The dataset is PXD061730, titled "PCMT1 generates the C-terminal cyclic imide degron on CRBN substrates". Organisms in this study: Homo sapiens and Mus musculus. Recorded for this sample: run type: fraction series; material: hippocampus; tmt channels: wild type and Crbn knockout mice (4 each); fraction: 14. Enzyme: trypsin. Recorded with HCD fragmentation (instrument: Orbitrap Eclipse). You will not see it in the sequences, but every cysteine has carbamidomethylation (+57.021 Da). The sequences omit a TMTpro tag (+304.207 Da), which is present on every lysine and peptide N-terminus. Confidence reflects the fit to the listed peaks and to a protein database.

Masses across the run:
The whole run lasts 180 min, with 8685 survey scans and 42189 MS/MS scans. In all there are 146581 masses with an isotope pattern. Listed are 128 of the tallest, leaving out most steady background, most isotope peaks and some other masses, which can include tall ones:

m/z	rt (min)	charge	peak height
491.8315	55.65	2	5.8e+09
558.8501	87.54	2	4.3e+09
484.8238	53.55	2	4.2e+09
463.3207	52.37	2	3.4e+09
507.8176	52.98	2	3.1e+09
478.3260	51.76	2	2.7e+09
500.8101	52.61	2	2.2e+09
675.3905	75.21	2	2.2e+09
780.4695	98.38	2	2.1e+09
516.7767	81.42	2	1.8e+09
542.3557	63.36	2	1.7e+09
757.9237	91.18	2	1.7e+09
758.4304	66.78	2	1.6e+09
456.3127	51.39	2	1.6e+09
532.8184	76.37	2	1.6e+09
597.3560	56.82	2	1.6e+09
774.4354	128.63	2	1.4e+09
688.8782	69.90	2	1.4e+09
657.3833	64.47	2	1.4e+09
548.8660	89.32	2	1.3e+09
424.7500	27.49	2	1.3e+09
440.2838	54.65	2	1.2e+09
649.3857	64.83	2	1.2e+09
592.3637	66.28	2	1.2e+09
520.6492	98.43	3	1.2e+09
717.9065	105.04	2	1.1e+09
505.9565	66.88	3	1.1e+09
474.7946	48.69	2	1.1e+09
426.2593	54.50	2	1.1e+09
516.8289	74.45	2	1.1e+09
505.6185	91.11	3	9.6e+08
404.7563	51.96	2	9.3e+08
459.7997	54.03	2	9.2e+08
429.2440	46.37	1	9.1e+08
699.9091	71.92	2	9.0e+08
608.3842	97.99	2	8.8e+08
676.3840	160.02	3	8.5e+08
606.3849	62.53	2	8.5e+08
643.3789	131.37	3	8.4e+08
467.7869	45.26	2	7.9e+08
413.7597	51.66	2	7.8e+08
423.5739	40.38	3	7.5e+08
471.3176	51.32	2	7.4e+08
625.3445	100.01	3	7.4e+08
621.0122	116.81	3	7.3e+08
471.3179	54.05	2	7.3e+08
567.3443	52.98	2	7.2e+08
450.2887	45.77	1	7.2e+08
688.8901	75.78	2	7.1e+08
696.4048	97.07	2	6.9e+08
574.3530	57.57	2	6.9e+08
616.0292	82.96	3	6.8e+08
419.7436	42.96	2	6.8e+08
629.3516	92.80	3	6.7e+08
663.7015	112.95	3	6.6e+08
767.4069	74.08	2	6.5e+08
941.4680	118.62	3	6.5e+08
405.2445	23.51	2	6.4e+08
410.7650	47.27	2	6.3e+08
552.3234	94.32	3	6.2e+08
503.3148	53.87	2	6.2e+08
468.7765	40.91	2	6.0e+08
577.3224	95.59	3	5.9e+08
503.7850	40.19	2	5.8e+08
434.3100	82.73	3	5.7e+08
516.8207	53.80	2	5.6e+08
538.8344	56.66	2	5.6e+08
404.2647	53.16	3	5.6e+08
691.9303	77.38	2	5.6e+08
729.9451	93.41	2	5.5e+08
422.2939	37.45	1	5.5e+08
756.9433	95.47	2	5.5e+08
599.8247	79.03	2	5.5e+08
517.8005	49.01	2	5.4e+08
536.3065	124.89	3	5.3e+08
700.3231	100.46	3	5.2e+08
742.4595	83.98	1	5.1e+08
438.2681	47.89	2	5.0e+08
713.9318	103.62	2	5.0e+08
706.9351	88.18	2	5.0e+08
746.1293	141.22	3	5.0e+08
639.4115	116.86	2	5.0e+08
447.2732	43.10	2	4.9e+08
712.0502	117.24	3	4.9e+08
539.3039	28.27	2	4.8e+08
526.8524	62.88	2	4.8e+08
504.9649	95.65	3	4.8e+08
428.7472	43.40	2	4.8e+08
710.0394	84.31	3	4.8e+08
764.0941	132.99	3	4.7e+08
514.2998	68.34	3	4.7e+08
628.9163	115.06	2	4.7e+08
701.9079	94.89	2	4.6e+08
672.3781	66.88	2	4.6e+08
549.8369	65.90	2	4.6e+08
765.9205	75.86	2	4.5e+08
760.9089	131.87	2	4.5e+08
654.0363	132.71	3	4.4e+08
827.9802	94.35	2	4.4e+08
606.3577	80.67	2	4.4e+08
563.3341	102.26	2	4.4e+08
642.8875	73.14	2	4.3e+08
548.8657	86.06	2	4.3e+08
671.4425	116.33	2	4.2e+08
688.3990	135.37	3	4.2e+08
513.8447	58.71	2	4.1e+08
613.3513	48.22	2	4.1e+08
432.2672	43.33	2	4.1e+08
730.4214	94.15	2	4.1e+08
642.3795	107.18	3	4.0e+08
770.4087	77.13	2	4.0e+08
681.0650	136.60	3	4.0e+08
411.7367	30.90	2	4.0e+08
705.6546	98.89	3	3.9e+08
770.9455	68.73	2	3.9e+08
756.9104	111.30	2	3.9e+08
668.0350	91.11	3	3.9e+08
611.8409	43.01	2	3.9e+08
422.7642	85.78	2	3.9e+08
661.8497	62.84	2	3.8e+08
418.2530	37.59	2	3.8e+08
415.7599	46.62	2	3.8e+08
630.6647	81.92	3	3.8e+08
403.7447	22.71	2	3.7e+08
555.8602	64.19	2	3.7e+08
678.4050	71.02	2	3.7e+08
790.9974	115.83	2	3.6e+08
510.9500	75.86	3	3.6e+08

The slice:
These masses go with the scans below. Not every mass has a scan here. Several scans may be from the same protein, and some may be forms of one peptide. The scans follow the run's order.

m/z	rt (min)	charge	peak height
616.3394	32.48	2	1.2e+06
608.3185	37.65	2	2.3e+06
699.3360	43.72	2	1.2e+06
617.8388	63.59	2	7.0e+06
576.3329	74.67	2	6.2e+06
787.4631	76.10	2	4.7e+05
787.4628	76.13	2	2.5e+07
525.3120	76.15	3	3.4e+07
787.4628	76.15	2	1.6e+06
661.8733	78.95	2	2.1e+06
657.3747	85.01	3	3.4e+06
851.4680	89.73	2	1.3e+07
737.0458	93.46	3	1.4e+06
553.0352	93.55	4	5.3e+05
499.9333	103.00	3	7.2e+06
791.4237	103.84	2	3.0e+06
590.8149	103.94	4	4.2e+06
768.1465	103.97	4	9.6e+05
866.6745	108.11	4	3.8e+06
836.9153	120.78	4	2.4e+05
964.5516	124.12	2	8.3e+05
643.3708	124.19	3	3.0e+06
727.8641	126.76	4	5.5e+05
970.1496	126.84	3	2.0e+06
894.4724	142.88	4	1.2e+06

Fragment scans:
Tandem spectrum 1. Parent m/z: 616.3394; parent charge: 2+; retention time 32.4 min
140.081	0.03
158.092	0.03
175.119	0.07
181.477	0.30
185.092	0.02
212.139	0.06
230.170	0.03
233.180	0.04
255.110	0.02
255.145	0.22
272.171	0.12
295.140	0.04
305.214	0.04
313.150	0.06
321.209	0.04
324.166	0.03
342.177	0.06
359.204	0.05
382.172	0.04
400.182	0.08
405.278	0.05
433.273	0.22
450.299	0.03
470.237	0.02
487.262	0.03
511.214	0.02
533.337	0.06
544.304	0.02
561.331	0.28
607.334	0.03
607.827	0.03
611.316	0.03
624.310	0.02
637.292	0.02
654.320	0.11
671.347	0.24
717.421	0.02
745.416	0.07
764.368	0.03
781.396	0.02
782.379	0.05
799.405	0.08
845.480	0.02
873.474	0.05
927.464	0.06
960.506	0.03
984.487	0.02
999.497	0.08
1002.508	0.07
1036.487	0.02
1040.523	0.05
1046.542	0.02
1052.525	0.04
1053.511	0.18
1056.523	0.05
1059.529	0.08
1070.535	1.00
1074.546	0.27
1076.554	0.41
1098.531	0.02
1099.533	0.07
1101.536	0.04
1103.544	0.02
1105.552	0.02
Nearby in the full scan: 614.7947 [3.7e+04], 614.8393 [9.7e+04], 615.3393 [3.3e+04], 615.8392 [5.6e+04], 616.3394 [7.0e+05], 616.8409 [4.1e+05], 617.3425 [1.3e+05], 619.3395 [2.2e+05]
Interpretation: QQPSQSPR [99%]
Source protein: Zinc phosphodiesterase ELAC protein 2 (Elac2, Q80Y81)
Peak labels: y1+ at 175.119; y2+ at 272.171; y3+ at 359.204; y4+ at 487.262; y6+ at 671.347; y7+ at 799.405; b1+ at 433.273; b2+ at 561.331; b4+ at 745.416; b5+ at 873.474; b6+ at 960.506; y1-NH3+ at 158.092; y2-NH3+ at 255.145; y3-NH3+ at 342.177; y4-NH3+ at 470.237; y6-NH3+ at 654.320; y7-H2O+ at 781.396; y7-NH3+ at 782.379; b2-NH3+ at 544.304; b7-NH3+ at 1040.523; a1+ at 405.278; a2+ at 533.337; a4+ at 717.421; a5+ at 845.480; p-H2O++ at 607.334; p-NH3++ at 607.827; internal QPS-H2O at 295.140; internal QPS at 313.150; internal PSQS at 400.182; cleaved tag at 305.214

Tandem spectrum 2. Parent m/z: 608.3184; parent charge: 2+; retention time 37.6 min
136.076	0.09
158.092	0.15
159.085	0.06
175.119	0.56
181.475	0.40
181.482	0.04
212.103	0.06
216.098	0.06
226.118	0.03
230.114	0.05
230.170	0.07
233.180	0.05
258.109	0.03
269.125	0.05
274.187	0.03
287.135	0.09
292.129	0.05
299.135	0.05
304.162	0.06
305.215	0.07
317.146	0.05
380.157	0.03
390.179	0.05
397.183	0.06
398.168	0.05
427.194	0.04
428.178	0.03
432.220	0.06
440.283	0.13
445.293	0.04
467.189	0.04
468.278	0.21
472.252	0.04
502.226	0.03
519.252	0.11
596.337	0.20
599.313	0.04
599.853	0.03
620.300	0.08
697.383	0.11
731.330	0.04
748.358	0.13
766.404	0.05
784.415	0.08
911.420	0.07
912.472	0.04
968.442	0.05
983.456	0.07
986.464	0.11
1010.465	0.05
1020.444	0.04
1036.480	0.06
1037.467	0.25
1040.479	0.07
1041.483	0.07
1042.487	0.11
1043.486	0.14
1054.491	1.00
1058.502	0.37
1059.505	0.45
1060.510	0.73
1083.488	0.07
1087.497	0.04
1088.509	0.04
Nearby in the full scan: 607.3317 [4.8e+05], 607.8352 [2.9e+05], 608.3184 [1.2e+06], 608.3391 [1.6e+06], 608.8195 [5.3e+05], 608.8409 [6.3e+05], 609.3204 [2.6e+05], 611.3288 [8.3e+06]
Interpretation: YQTSQER [99%]
Source protein: Ubiquitin carboxyl-terminal hydrolase 32 (Usp32, F8VPZ3) (or a close relative)
Peak labels: y1+ at 175.119; y2+ at 304.162; y3+ at 432.220; y4+ at 519.252; y5+ at 620.300; y6+ at 748.358; b1+ at 468.278; b2+ at 596.337; b3+ at 697.383; b4+ at 784.415; b5+ at 912.472; y1-NH3+ at 158.092; y2-NH3+ at 287.135; y4-NH3+ at 502.226; y6-NH3+ at 731.330; b4-H2O+ at 766.404; a1+ at 440.283; p-H2O++ at 599.313; internal QTS-H2O at 299.135; internal QTS at 317.146; imm(Y) at 136.076; cleaved tag at 305.215

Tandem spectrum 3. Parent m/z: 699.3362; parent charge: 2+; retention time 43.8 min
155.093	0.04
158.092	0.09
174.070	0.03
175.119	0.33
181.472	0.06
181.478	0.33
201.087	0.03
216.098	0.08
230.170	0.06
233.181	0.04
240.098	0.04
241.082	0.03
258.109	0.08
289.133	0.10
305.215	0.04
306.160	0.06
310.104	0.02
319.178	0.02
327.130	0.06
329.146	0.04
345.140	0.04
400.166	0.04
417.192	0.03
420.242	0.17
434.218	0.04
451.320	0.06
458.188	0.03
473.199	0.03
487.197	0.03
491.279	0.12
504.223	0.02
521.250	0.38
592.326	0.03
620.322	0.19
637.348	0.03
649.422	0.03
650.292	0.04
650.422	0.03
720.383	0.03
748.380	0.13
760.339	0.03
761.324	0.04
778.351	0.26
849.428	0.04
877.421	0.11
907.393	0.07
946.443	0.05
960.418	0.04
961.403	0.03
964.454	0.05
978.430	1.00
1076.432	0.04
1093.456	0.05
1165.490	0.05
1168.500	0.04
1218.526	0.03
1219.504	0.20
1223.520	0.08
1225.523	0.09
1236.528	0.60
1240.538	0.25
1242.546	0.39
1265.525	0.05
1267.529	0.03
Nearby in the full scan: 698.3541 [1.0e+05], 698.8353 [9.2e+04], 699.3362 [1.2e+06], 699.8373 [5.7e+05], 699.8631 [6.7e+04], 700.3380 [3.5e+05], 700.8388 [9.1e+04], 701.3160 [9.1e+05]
Interpretation: DAEQESQMR [99%]
Source protein: Guided entry of tail-anchored proteins factor 1 (Get1, Q8K0D7)
Peak labels: y1+ at 175.119; y2+ at 306.160; y3+ at 434.218; y4+ at 521.250; y5+ at 650.292; y6+ at 778.351; y7+ at 907.393; y8+ at 978.430; b1+ at 420.242; b2+ at 491.279; b3+ at 620.322; b4+ at 748.380; b5+ at 877.421; b6+ at 964.454; y1-NH3+ at 158.092; y2-NH3+ at 289.133; y3-NH3+ at 417.192; y4-NH3+ at 504.223; y6-H2O+ at 760.339; y6-NH3+ at 761.324; y8-H2O+ at 960.418; y8-NH3+ at 961.403; b6-H2O+ at 946.443; a3+ at 592.326; a4+ at 720.383; a5+ at 849.428; internal AE at 201.087; internal SQ at 216.098; internal EQ-H2O at 240.098; internal EQ at 258.109; internal QES-H2O at 327.130; internal AEQ at 329.146; internal QES at 345.140; internal AEQE at 458.188; internal QESQ at 473.199; cleaved tag at 305.215

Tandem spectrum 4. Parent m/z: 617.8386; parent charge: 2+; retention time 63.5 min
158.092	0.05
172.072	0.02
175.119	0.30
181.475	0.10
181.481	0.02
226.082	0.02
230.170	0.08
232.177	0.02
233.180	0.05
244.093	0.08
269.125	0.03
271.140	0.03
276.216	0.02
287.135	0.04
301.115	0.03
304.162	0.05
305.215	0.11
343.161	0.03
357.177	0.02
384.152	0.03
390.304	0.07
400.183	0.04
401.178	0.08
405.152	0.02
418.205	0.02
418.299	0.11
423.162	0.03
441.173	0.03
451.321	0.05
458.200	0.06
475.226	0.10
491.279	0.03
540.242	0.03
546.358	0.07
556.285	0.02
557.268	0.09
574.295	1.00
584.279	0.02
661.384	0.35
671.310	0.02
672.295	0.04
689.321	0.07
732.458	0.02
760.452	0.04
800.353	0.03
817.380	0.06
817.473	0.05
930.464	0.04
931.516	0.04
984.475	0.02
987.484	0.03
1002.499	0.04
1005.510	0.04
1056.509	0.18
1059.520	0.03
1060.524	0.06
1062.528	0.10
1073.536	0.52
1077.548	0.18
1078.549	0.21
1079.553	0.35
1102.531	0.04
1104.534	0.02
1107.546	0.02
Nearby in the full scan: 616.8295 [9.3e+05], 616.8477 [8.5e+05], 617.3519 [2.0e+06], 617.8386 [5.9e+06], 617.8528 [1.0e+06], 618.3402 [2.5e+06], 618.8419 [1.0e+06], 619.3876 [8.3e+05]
Interpretation: LQDVGNER [99%]
Source protein: Threonine synthase-like 1 (Thnsl1, Q8BH55)
Peak labels: y1+ at 175.119; y2+ at 304.162; y3+ at 418.205; y4+ at 475.226; y5+ at 574.295; y6+ at 689.321; y7+ at 817.380; b1+ at 418.299; b2+ at 546.358; b3+ at 661.384; b4+ at 760.452; b5+ at 817.473; b6+ at 931.516; y1-NH3+ at 158.092; y2-NH3+ at 287.135; y3-NH3+ at 401.178; y4-NH3+ at 458.200; y5-H2O+ at 556.285; y5-NH3+ at 557.268; y6-H2O+ at 671.310; y6-NH3+ at 672.295; y7-NH3+ at 800.353; a1+ at 390.304; a4+ at 732.458; internal GN at 172.072; internal QD at 244.093; internal VGN at 271.140; internal GNE at 301.115; internal QDV at 343.161; internal QDVG at 400.183; cleaved tag at 305.215

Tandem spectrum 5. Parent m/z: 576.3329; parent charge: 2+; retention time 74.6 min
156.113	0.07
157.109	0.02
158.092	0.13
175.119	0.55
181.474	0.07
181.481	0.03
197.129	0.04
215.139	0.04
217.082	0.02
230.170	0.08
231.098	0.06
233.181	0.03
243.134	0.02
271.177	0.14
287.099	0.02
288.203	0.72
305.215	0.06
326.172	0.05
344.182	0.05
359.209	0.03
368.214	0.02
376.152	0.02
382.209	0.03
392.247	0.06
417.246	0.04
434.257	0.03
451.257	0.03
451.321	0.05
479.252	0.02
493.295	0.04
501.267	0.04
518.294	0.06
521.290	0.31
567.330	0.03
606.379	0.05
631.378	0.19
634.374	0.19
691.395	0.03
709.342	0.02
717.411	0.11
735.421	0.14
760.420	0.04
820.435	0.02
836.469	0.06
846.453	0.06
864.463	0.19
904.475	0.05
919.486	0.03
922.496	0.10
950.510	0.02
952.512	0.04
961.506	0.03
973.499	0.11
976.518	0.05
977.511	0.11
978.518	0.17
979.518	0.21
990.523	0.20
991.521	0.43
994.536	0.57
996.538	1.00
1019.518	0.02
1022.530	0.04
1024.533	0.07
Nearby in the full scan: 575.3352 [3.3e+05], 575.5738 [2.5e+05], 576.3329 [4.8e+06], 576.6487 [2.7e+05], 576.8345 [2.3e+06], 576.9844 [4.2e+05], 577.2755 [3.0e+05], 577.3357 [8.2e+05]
Interpretation: SEITELR [65%]; else SELTELR [30%]
Source protein: Keratin, type I cytoskeletal 10 (KRT10, P13645, Homo sapiens) (or a close relative), a common contaminant
Peak labels under the best match: y1+ at 175.119; y2+ at 288.203; y3+ at 417.246; y4+ at 518.294; y5+ at 631.378; y6+ at 760.420; b1+ at 392.247; b2+ at 521.290; b3+ at 634.374; b4+ at 735.421; b5+ at 864.463; y1-H2O+ at 157.109; y1-NH3+ at 158.092; y2-NH3+ at 271.177; y4-NH3+ at 501.267; b4-H2O+ at 717.411; b5-H2O+ at 846.453; a2+ at 493.295; a3+ at 606.379; a5+ at 836.469; p-H2O++ at 567.330; internal IT-H2O at 197.129; internal IT at 215.139; internal TE at 231.098; internal EI at 243.134; internal EIT-H2O at 326.172; internal EIT at 344.182; cleaved tag at 305.215

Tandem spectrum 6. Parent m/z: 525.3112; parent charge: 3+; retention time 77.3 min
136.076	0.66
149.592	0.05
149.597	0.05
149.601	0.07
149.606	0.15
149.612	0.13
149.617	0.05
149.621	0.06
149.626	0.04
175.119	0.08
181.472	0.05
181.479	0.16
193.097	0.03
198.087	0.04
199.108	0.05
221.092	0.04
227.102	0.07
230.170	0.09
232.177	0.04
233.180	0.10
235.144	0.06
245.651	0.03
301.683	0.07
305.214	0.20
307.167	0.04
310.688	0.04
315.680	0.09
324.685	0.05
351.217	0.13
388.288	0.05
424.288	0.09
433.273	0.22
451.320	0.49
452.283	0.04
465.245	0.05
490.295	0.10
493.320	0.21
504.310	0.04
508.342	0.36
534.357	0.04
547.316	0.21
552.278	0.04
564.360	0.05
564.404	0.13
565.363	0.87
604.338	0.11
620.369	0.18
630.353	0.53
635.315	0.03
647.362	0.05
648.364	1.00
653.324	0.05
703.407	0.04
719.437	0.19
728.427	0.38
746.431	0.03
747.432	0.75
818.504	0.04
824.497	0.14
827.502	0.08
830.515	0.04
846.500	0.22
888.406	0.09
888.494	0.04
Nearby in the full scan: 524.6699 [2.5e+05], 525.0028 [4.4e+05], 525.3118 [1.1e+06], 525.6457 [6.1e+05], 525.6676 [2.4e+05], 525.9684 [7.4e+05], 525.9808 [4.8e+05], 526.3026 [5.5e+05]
Interpretation: QGGTVVYGGK [99%]
Source protein: Alpha-aminoadipic semialdehyde dehydrogenase (Aldh7a1, Q9DBF1)
Peak labels: y1+ at 451.320; y2+ at 508.342; y3+ at 565.363; y4+ at 728.427; y5+ at 827.502; b1+ at 433.273; b2+ at 490.295; b3+ at 547.316; b4+ at 648.364; b5+ at 747.432; b6+ at 846.500; b4-H2O+ at 630.353; a4+ at 620.369; a5+ at 719.437; a6+ at 818.504; internal YG-CO at 193.097; internal YG at 221.092; imm(Y) at 136.076; cleaved tag at 305.214

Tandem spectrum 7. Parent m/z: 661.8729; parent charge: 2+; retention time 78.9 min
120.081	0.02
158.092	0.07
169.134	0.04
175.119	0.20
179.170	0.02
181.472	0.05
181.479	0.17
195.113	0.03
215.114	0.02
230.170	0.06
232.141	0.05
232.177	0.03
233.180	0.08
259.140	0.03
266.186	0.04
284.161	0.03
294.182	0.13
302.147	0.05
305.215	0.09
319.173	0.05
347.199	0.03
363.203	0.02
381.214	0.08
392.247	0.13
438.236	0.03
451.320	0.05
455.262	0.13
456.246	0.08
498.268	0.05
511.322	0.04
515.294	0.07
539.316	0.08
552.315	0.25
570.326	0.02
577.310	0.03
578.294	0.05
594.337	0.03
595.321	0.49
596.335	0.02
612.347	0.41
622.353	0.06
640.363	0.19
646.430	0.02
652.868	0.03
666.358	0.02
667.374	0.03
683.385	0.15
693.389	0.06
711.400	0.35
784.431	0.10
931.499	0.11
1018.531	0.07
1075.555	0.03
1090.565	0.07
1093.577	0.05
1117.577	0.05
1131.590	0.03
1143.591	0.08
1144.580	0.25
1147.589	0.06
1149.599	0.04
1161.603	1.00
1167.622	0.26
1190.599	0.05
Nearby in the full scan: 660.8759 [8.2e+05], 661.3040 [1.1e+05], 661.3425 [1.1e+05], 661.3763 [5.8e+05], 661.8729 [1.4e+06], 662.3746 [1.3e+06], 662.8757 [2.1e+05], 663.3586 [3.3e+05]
Interpretation: SFTAPPVSGR [99%]
Source protein: Coiled-coil domain-containing protein 120 (Ccdc120, A2AEV7)
Peak labels: y1+ at 175.119; y2+ at 232.141; y3+ at 319.173; y5+ at 515.294; y6+ at 612.347; y7+ at 683.385; y8+ at 784.431; y9+ at 931.499; b1+ at 392.247; b2+ at 539.316; b3+ at 640.363; b4+ at 711.400; y1-NH3+ at 158.092; y2-NH3+ at 215.114; y3-NH3+ at 302.147; y5-NH3+ at 498.268; y6-H2O+ at 594.337; y6-NH3+ at 595.321; y7-NH3+ at 666.358; b3-H2O+ at 622.353; b4-H2O+ at 693.389; a2+ at 511.322; p-H2O++ at 652.868; internal PP at 195.113; internal PVS at 284.161; internal PPV at 294.182; internal PPVS at 381.214; internal PPVSG at 438.236; imm(F) at 120.081; cleaved tag at 305.215

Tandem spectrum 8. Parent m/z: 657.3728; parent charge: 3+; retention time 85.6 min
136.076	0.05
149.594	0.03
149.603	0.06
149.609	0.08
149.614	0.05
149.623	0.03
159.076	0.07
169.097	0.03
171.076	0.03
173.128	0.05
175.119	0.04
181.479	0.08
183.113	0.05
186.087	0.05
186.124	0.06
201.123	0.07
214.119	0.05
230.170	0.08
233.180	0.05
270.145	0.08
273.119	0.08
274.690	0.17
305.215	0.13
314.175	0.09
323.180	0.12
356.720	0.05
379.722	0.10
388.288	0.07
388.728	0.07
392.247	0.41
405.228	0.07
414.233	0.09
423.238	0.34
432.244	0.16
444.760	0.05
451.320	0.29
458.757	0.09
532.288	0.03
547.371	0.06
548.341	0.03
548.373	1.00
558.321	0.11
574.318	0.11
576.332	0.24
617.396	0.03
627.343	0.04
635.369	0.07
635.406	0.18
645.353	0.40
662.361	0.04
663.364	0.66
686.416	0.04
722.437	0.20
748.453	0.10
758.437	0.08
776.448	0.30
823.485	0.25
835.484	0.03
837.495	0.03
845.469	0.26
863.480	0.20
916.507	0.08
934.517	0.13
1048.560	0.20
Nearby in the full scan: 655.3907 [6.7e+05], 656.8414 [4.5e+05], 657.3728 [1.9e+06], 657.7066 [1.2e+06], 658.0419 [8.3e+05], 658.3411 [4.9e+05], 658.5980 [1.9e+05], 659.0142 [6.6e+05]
Interpretation: SPSSLSANVTSSPK [99%]
Source protein: Ubiquitin carboxyl-terminal hydrolase 32 (Usp32, F8VPZ3)
Peak labels: y1+ at 451.320; y2+ at 548.373; y2++ at 274.690; y3+ at 635.406; y4+ at 722.437; y5+ at 823.485; b1+ at 392.247; b3+ at 576.332; b4+ at 663.364; b5+ at 776.448; b6+ at 863.480; b7+ at 934.517; b8+ at 1048.560; y3-H2O+ at 617.396; b3-H2O+ at 558.321; b4-H2O+ at 645.353; b5-H2O+ at 758.437; b6-H2O+ at 845.469; b7-H2O+ at 916.507; a3+ at 548.341; a4+ at 635.369; a5+ at 748.453; a6+ at 835.484; internal SA at 159.076; internal SL-CO at 173.128; internal SL-H2O at 183.113; internal AN at 186.087; internal NV-CO at 186.124; internal SL at 201.123; internal NV at 214.119; internal SAN at 273.119; cleaved tag at 305.215

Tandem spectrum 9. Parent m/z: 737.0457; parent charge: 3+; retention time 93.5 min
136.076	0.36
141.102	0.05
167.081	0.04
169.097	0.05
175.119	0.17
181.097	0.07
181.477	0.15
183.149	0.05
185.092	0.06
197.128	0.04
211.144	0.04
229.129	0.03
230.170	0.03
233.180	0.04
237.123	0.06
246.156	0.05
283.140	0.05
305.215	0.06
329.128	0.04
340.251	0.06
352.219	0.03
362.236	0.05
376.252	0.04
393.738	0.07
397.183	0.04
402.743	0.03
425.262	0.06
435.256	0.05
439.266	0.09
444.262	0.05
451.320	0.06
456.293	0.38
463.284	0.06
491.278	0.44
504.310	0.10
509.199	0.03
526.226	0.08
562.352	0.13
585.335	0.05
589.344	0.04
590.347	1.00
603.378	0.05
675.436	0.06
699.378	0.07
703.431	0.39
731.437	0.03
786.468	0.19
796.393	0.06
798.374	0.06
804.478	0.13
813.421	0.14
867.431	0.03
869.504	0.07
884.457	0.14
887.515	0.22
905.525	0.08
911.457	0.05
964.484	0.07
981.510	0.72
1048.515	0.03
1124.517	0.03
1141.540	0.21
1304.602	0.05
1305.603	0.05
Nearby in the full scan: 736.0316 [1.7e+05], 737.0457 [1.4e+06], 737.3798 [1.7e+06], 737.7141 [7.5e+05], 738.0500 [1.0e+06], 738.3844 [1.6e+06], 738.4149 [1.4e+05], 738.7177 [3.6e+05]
Interpretation: GEVITTYCPANNEPIAR [99%]
Source protein: Alpha-aminoadipic semialdehyde dehydrogenase (Aldh7a1, Q9DBF1)
Peak labels: y1+ at 175.119; y2+ at 246.156; y4+ at 456.293; y5+ at 585.335; y6+ at 699.378; y7+ at 813.421; y8+ at 884.457; y9+ at 981.510; y10+ at 1141.540; y11+ at 1304.602; b1+ at 362.236; b2+ at 491.278; b3+ at 590.347; b4+ at 703.431; b5+ at 804.478; b6+ at 905.525; y2-NH3+ at 229.129; y4-NH3+ at 439.266; y7-NH3+ at 796.393; y8-NH3+ at 867.431; y9-NH3+ at 964.484; y10-NH3+ at 1124.517; b5-H2O+ at 786.468; b6-H2O+ at 887.515; a2+ at 463.284; a3+ at 562.352; a4+ at 675.436; internal PA-CO at 141.102; internal PA at 169.097; internal PI-CO at 183.149; internal PI at 211.144; internal PAN at 283.140; internal CPA at 329.128; internal PANN at 397.183; internal PANNE at 526.226; imm(Y) at 136.076; cleaved tag at 305.215; y11+ isotope at 1305.603

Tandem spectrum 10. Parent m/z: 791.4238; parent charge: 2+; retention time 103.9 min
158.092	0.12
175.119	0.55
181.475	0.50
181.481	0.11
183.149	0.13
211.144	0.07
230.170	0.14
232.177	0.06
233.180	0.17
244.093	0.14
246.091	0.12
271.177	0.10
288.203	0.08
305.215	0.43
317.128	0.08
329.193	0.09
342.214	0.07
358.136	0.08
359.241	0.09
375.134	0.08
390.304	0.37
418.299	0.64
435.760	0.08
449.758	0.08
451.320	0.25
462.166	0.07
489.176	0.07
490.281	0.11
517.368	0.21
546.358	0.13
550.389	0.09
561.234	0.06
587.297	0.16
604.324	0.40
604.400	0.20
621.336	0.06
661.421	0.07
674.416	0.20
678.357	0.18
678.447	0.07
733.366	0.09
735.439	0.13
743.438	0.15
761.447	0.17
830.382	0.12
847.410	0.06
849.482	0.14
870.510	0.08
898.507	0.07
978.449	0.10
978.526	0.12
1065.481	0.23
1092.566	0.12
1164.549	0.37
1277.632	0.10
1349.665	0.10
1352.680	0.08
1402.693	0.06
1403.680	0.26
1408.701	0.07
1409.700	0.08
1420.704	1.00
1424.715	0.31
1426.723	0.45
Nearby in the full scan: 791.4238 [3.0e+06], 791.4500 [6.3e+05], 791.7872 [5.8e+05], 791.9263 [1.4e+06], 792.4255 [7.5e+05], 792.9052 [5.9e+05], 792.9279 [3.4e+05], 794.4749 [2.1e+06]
Interpretation: IVSMNENMALR [99%]
Source protein: Phosphatidate cytidylyltransferase, mitochondrial (Tamm41, Q3TUH1)
Peak labels: y1+ at 175.119; y2+ at 288.203; y3+ at 359.241; y4+ at 490.281; y5+ at 604.324; y6+ at 733.366; y7+ at 847.410; y8+ at 978.449; y9+ at 1065.481; y10+ at 1164.549; b1+ at 418.299; b2+ at 517.368; b3+ at 604.400; b4+ at 735.439; b5+ at 849.482; b6+ at 978.526; b7+ at 1092.566; y1-NH3+ at 158.092; y2-NH3+ at 271.177; y3-NH3+ at 342.214; y5-NH3+ at 587.297; y7-NH3+ at 830.382; a1+ at 390.304; internal NE at 244.093; internal MN at 246.091; internal NMA at 317.128; internal NEN at 358.136; internal MNE at 375.134; internal SMNE at 462.166; internal MNEN at 489.176; cleaved tag at 305.215

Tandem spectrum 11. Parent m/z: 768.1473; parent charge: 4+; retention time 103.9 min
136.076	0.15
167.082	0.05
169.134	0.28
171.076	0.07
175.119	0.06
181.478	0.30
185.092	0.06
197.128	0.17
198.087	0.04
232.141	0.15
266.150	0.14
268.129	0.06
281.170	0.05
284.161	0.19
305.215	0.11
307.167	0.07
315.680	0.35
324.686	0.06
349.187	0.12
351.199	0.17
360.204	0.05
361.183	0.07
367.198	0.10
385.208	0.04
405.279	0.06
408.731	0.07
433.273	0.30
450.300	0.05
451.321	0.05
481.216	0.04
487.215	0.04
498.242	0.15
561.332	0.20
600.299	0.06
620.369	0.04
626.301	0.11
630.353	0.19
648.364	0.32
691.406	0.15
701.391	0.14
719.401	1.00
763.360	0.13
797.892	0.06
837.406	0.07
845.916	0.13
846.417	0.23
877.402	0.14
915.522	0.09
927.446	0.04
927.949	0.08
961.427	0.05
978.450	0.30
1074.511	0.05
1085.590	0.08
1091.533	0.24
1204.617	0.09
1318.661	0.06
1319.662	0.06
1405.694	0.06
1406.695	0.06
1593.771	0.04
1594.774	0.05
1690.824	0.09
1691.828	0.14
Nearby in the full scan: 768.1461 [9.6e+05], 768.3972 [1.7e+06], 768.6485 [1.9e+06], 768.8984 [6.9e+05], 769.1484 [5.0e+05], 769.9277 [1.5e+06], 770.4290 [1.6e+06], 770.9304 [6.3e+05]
Interpretation: QQSAPVSTLYPSTSNLLTNHQHEGR [99%]
Source protein: Signal transducing adapter molecule 1 (Stam, P70297)
Peak labels: y1+ at 175.119; y2+ at 232.141; y3+ at 361.183; y4+ at 498.242; y5+ at 626.301; y6+ at 763.360; y7+ at 877.402; y8+ at 978.450; y9+ at 1091.533; y10+ at 1204.617; y11+ at 1318.661; y12+ at 1405.694; y14+ at 1593.771; y15+ at 1690.824; y15++ at 845.916; y16++ at 927.446; b1+ at 433.273; b2+ at 561.332; b3+ at 648.364; b4+ at 719.401; b6+ at 915.522; y4-NH3+ at 481.216; y8-NH3+ at 961.427; y9-NH3+ at 1074.511; y15-NH3++ at 837.406; b3-H2O+ at 630.353; b4-H2O+ at 701.391; b8-H2O+ at 1085.590; a1+ at 405.279; a3+ at 620.369; a4+ at 691.406; internal PS-H2O at 167.082; internal PV-CO at 169.134; internal PS at 185.092; internal PV at 197.128; internal PVS-H2O at 266.150; internal PVS at 284.161; internal PVST at 385.208; internal PSTSN at 487.215; internal PSTSNL at 600.299; imm(Y) at 136.076; cleaved tag at 305.215; y15++ isotope at 846.417; y16++ isotope at 927.949; y11+ isotope at 1319.662; y12+ isotope at 1406.695; y14+ isotope at 1594.774; y15+ isotope at 1691.828

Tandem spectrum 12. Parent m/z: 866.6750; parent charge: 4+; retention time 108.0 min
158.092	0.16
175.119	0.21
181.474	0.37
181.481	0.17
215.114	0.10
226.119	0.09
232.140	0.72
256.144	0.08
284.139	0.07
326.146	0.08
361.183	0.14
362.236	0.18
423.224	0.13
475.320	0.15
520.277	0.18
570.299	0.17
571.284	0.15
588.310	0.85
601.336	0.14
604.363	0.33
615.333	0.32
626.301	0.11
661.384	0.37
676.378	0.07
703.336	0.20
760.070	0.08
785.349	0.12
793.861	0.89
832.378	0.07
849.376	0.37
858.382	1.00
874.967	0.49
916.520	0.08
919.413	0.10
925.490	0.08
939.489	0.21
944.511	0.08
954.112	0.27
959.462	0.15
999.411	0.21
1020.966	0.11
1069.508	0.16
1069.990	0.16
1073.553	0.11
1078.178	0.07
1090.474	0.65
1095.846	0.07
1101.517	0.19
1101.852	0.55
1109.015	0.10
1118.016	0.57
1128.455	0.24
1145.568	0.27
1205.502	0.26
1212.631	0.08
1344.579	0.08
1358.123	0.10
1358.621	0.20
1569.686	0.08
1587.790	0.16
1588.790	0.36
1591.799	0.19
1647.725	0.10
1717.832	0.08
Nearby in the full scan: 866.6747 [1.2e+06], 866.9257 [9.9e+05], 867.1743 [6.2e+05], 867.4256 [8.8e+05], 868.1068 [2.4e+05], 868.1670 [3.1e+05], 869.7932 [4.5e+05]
Interpretation: GLEGPWERPPPLDEPQRDGNSEDQVEGR [99%]
Source protein: Protein phosphatase 1 regulatory subunit 1B (Ppp1r1b, Q60829)
Peak labels: y1+ at 175.119; y2+ at 232.140; y3+ at 361.183; y5+ at 588.310; y6+ at 703.336; y7+ at 832.378; y8+ at 919.413; y10+ at 1090.474; y11+ at 1205.502; y14++ at 793.861; y15++ at 858.382; y18++ at 1020.966; y20++ at 1118.016; y25+++ at 954.112; b1+ at 362.236; b2+ at 475.320; b3+ at 604.363; b4+ at 661.384; b6+ at 944.511; b7+ at 1073.553; b8++ at 615.333; b13++ at 874.967; b14++ at 939.489; b23+++ at 959.462; b26+++ at 1078.178; y1-NH3+ at 158.092; y2-NH3+ at 215.114; y5-H2O+ at 570.299; y5-NH3+ at 571.284; y12-NH3+ at 1344.579; y14-NH3+ at 1569.686; y14-NH3++ at 785.349; y15-H2O++ at 849.376; y20-H2O++ at 1109.015; b8-NH3+ at 1212.631; a6+ at 916.520; internal PQ at 226.119; internal PW-CO at 256.144; internal PW at 284.139; internal PPLD at 423.224; internal PPPLD at 520.277

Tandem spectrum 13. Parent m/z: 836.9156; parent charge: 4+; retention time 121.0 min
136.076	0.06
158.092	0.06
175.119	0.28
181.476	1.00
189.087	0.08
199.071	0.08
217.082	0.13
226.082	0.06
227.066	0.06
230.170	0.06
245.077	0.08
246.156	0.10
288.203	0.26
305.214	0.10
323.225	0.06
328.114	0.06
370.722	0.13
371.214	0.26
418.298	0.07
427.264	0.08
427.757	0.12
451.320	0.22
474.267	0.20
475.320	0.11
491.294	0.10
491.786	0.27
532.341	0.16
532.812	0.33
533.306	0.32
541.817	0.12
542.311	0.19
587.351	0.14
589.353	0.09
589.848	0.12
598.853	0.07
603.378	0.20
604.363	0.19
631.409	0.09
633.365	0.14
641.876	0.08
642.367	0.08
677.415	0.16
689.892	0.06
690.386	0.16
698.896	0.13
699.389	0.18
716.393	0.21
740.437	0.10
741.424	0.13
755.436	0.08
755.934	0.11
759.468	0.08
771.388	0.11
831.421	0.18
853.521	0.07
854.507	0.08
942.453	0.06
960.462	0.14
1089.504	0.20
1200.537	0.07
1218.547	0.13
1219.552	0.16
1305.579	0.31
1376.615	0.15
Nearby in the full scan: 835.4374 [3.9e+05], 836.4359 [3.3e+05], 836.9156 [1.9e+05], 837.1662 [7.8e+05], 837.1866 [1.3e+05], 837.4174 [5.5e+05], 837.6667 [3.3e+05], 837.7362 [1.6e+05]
Interpretation: AVQ[+0.9840]HLQTISNLSENQASEEEDELGELR [30%]; else AVQHLQ[+0.9840]TISNLSENQASEEEDELGELR [25%]; else AVQHLQTISN[+0.9840]LSENQASEEEDELGELR [20%]; else AVQHLQTISNLSEN[+0.9840]QASEEEDELGELR [10%]
Source protein: Protein phosphatase 1 regulatory subunit 1B (Ppp1r1b, Q60829)
Peak labels under the best match: y1+ at 175.119; y2+ at 288.203; y4+ at 474.267; y5+ at 587.351; y6+ at 716.393; y7+ at 831.421; y8+ at 960.462; y9+ at 1089.504; y10+ at 1218.547; y11+ at 1305.579; y12+ at 1376.615; b2+ at 475.320; b3+ at 604.363; b4+ at 741.424; b4++ at 371.214; b5+ at 854.507; b5++ at 427.757; b6++ at 491.786; b7++ at 542.311; b8++ at 598.853; b9++ at 642.367; b10++ at 699.389; b11++ at 755.934; y1-NH3+ at 158.092; y8-H2O+ at 942.453; y10-H2O+ at 1200.537; b7-H2O++ at 533.306; b8-H2O++ at 589.848; b9-H2O++ at 633.365; b10-H2O++ at 690.386; internal SE-CO at 189.087; internal SE-H2O at 199.071; internal SE at 217.082; internal ED-H2O at 227.066; internal ED at 245.077; cleaved tag at 305.214; y10+ isotope at 1219.552

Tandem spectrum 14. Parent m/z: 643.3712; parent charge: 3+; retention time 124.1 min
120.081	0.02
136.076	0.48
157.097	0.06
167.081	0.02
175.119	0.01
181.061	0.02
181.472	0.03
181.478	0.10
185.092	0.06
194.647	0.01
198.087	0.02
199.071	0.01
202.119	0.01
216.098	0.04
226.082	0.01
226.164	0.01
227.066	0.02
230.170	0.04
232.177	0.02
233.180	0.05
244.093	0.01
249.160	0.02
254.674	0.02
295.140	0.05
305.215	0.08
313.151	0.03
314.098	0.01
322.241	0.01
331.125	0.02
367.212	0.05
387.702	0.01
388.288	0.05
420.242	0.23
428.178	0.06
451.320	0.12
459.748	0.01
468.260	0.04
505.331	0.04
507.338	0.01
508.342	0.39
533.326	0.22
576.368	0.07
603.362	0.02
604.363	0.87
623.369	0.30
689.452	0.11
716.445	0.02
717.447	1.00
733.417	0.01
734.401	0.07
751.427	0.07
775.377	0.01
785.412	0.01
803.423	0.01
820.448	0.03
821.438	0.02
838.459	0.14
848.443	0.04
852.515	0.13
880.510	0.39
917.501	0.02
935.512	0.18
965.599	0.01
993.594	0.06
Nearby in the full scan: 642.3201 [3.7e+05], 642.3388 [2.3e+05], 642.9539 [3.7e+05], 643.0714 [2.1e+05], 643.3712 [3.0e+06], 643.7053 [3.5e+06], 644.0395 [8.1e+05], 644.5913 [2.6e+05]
Interpretation: DLALYLPSQDGK [99%]
Source protein: Sacsin (Sacs, Q9JLC8)
Peak labels: y1+ at 451.320; y1++ at 226.164; y2+ at 508.342; y2++ at 254.674; y3+ at 623.369; y4+ at 751.427; y5+ at 838.459; y6+ at 935.512; y6++ at 468.260; b1+ at 420.242; b2+ at 533.326; b3+ at 604.363; b4+ at 717.447; b5+ at 880.510; b6+ at 993.594; y4-H2O+ at 733.417; y4-NH3+ at 734.401; y4-H2O++ at 367.212; y5-H2O+ at 820.448; y5-NH3+ at 821.438; y6-H2O+ at 917.501; y6-NH3++ at 459.748; a2+ at 505.331; a3+ at 576.368; a4+ at 689.452; a5+ at 852.515; a6+ at 965.599; internal PS-CO at 157.097; internal PS-H2O at 167.081; internal PS at 185.092; internal SQ-H2O at 198.087; internal SQ at 216.098; internal QD at 244.093; internal PSQ-H2O at 295.140; internal PSQ at 313.151; internal SQD at 331.125; internal PSQD at 428.178; imm(Y) at 136.076; cleaved tag at 305.215

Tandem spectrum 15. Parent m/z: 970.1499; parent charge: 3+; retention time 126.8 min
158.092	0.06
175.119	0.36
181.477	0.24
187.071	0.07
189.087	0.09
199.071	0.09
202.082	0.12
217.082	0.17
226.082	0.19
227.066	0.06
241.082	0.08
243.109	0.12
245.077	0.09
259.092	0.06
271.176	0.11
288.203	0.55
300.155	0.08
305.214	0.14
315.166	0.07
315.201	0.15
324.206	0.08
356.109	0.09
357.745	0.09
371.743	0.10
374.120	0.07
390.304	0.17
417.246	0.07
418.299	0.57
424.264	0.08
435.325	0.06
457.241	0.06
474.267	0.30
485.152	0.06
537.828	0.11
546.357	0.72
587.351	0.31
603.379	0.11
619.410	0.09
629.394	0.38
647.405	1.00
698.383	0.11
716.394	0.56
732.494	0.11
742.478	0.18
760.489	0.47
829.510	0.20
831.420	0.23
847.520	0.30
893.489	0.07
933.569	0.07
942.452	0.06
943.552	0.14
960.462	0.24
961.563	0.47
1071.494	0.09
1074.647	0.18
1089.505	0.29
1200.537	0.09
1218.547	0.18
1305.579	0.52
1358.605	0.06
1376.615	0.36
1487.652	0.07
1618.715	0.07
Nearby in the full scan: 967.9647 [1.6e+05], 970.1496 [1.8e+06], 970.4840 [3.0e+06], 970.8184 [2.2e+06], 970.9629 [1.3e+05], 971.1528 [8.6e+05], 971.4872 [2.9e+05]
Interpretation: LQTISNLSENQASEEEDELGELR [99%]
Source protein: Protein phosphatase 1 regulatory subunit 1B (Ppp1r1b, Q60829)
Peak labels: y1+ at 175.119; y2+ at 288.203; y3+ at 417.246; y4+ at 474.267; y5+ at 587.351; y6+ at 716.394; y7+ at 831.420; y8+ at 960.462; y9+ at 1089.505; y10+ at 1218.547; y11+ at 1305.579; y12+ at 1376.615; y14+ at 1618.715; b1+ at 418.299; b2+ at 546.357; b3+ at 647.405; b4+ at 760.489; b5+ at 847.520; b6+ at 961.563; b7+ at 1074.647; y1-NH3+ at 158.092; y2-NH3+ at 271.176; y4-NH3+ at 457.241; y6-H2O+ at 698.383; y8-H2O+ at 942.452; y9-H2O+ at 1071.494; y10-H2O+ at 1200.537; y12-H2O+ at 1358.605; y13-NH3+ at 1487.652; b3-H2O+ at 629.394; b4-H2O+ at 742.478; b5-H2O+ at 829.510; b6-H2O+ at 943.552; a1+ at 390.304; a3+ at 619.410; a4+ at 732.494; a6+ at 933.569; internal GE at 187.071; internal SE-CO at 189.087; internal SE-H2O at 199.071; internal SN at 202.082; internal SE at 217.082; internal ED-H2O at 227.066; internal EE-H2O at 241.082; internal NQ at 243.109; internal ED at 245.077; internal EE at 259.092; internal ELG at 300.155; internal ISN at 315.166; internal EED-H2O at 356.109; internal EED at 374.120; cleaved tag at 305.214

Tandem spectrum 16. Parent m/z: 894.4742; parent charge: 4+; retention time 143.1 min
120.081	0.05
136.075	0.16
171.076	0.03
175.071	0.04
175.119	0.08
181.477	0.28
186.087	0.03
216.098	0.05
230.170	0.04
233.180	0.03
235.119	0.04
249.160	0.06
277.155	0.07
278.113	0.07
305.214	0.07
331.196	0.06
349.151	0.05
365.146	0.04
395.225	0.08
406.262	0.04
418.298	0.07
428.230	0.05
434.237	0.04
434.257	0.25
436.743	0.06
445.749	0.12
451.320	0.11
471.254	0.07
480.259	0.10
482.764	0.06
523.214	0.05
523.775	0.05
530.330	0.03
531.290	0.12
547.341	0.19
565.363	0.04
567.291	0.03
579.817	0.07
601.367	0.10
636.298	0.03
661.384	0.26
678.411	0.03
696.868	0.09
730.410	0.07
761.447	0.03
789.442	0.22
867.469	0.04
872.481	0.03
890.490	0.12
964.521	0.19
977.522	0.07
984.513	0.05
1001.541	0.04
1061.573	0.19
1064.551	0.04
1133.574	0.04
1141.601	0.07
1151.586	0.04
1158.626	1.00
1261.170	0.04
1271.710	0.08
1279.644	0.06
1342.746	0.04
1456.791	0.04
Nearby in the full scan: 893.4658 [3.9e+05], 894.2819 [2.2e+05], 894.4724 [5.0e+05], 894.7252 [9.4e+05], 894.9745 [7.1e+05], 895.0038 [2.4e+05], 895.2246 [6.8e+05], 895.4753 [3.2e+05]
Interpretation: ELNQTSSSQLYLLSSYNALPPPHEALLER [99%]
Source protein: Threonine synthase-like 1 (Thnsl1, Q8BH55)
Peak labels: y1+ at 175.119; y4+ at 530.330; y5+ at 601.367; y6+ at 730.410; y7+ at 867.469; y7++ at 434.237; y8+ at 964.521; y8++ at 482.764; y9+ at 1061.573; y9++ at 531.290; y10+ at 1158.626; y10++ at 579.817; y11+ at 1271.710; y12+ at 1342.746; y13+ at 1456.791; b1+ at 434.257; b2+ at 547.341; b3+ at 661.384; b4+ at 789.442; b5+ at 890.490; b6+ at 977.522; b7+ at 1064.551; b8+ at 1151.586; b9+ at 1279.644; y10-NH3+ at 1141.601; y18-H2O++ at 1001.541; b5-H2O+ at 872.481; b8-H2O+ at 1133.574; a1+ at 406.262; a4+ at 761.447; internal SS at 175.071; internal NA at 186.087; internal SQ at 216.098; internal PH at 235.119; internal LY-CO at 249.160; internal LY at 277.155; internal YN at 278.113; internal YNA at 349.151; internal SYN at 365.146; imm(Y) at 136.075; cleaved tag at 305.214

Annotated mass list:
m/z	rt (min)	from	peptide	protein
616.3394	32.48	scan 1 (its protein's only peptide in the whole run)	QQPSQSPR	Elac2 (rests on one peptide)
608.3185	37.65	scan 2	YQTSQER	Usp32 (or a close relative)
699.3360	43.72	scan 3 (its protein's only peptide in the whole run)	DAEQESQMR	Get1 (rests on one peptide)
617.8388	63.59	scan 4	LQDVGNER	Thnsl1
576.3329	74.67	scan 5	SEITELR (I or L uncertain)	KRT10 of Homo sapiens (or a close relative), a contaminant
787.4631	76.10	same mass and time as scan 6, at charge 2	QGGTVVYGGK	Aldh7a1
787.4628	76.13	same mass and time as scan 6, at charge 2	QGGTVVYGGK	Aldh7a1
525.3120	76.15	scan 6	QGGTVVYGGK	Aldh7a1
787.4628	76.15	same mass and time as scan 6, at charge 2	QGGTVVYGGK	Aldh7a1
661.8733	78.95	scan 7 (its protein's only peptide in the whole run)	SFTAPPVSGR	Ccdc120 (rests on one peptide)
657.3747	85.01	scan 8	SPSSLSANVTSSPK	Usp32
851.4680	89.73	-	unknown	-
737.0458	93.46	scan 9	GEVITTYCPANNEPIAR	Aldh7a1
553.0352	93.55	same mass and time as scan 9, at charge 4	GEVITTYCPANNEPIAR	Aldh7a1
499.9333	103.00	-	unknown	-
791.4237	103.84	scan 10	IVSMNENMALR	Tamm41
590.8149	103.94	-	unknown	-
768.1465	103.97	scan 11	QQSAPVSTLYPSTSNLLTNHQHEGR	Stam
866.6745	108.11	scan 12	GLEGPWERPPPLDEPQRDGNSEDQVEGR	Ppp1r1b
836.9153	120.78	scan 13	AVQ[+0.9840]HLQTISNLSENQASEEEDELGELR (site uncertain)	Ppp1r1b
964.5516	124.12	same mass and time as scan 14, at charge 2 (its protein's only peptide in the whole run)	DLALYLPSQDGK	Sacs (rests on one peptide)
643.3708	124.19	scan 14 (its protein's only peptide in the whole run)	DLALYLPSQDGK	Sacs (rests on one peptide)
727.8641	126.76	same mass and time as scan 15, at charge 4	LQTISNLSENQASEEEDELGELR	Ppp1r1b
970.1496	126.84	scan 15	LQTISNLSENQASEEEDELGELR	Ppp1r1b
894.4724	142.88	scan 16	ELNQTSSSQLYLLSSYNALPPPHEALLER	Thnsl1

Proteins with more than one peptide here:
- Scans 2 and 8: 2 peptides of Ubiquitin carboxyl-terminal hydrolase 32 (Usp32, F8VPZ3). These scans cover residues 1208-1214 and 1361-1374 of its 1604 residues. 1 of the peptides could also come from a close relative.
- Scans 4 and 16: 2 peptides of Threonine synthase-like 1 (Thnsl1, Q8BH55). These scans cover residues 103-110 and 683-711 of its 747 residues.
- Scans 6 and 9: 2 peptides of Alpha-aminoadipic semialdehyde dehydrogenase (Aldh7a1, Q9DBF1). These scans cover residues 63-79 and 391-400 of its 539 residues.
- Scans 12, 13 and 15: 3 peptides of Protein phosphatase 1 regulatory subunit 1B (Ppp1r1b, Q60829). These scans cover residues 81-107 and 151-178 of its 194 residues.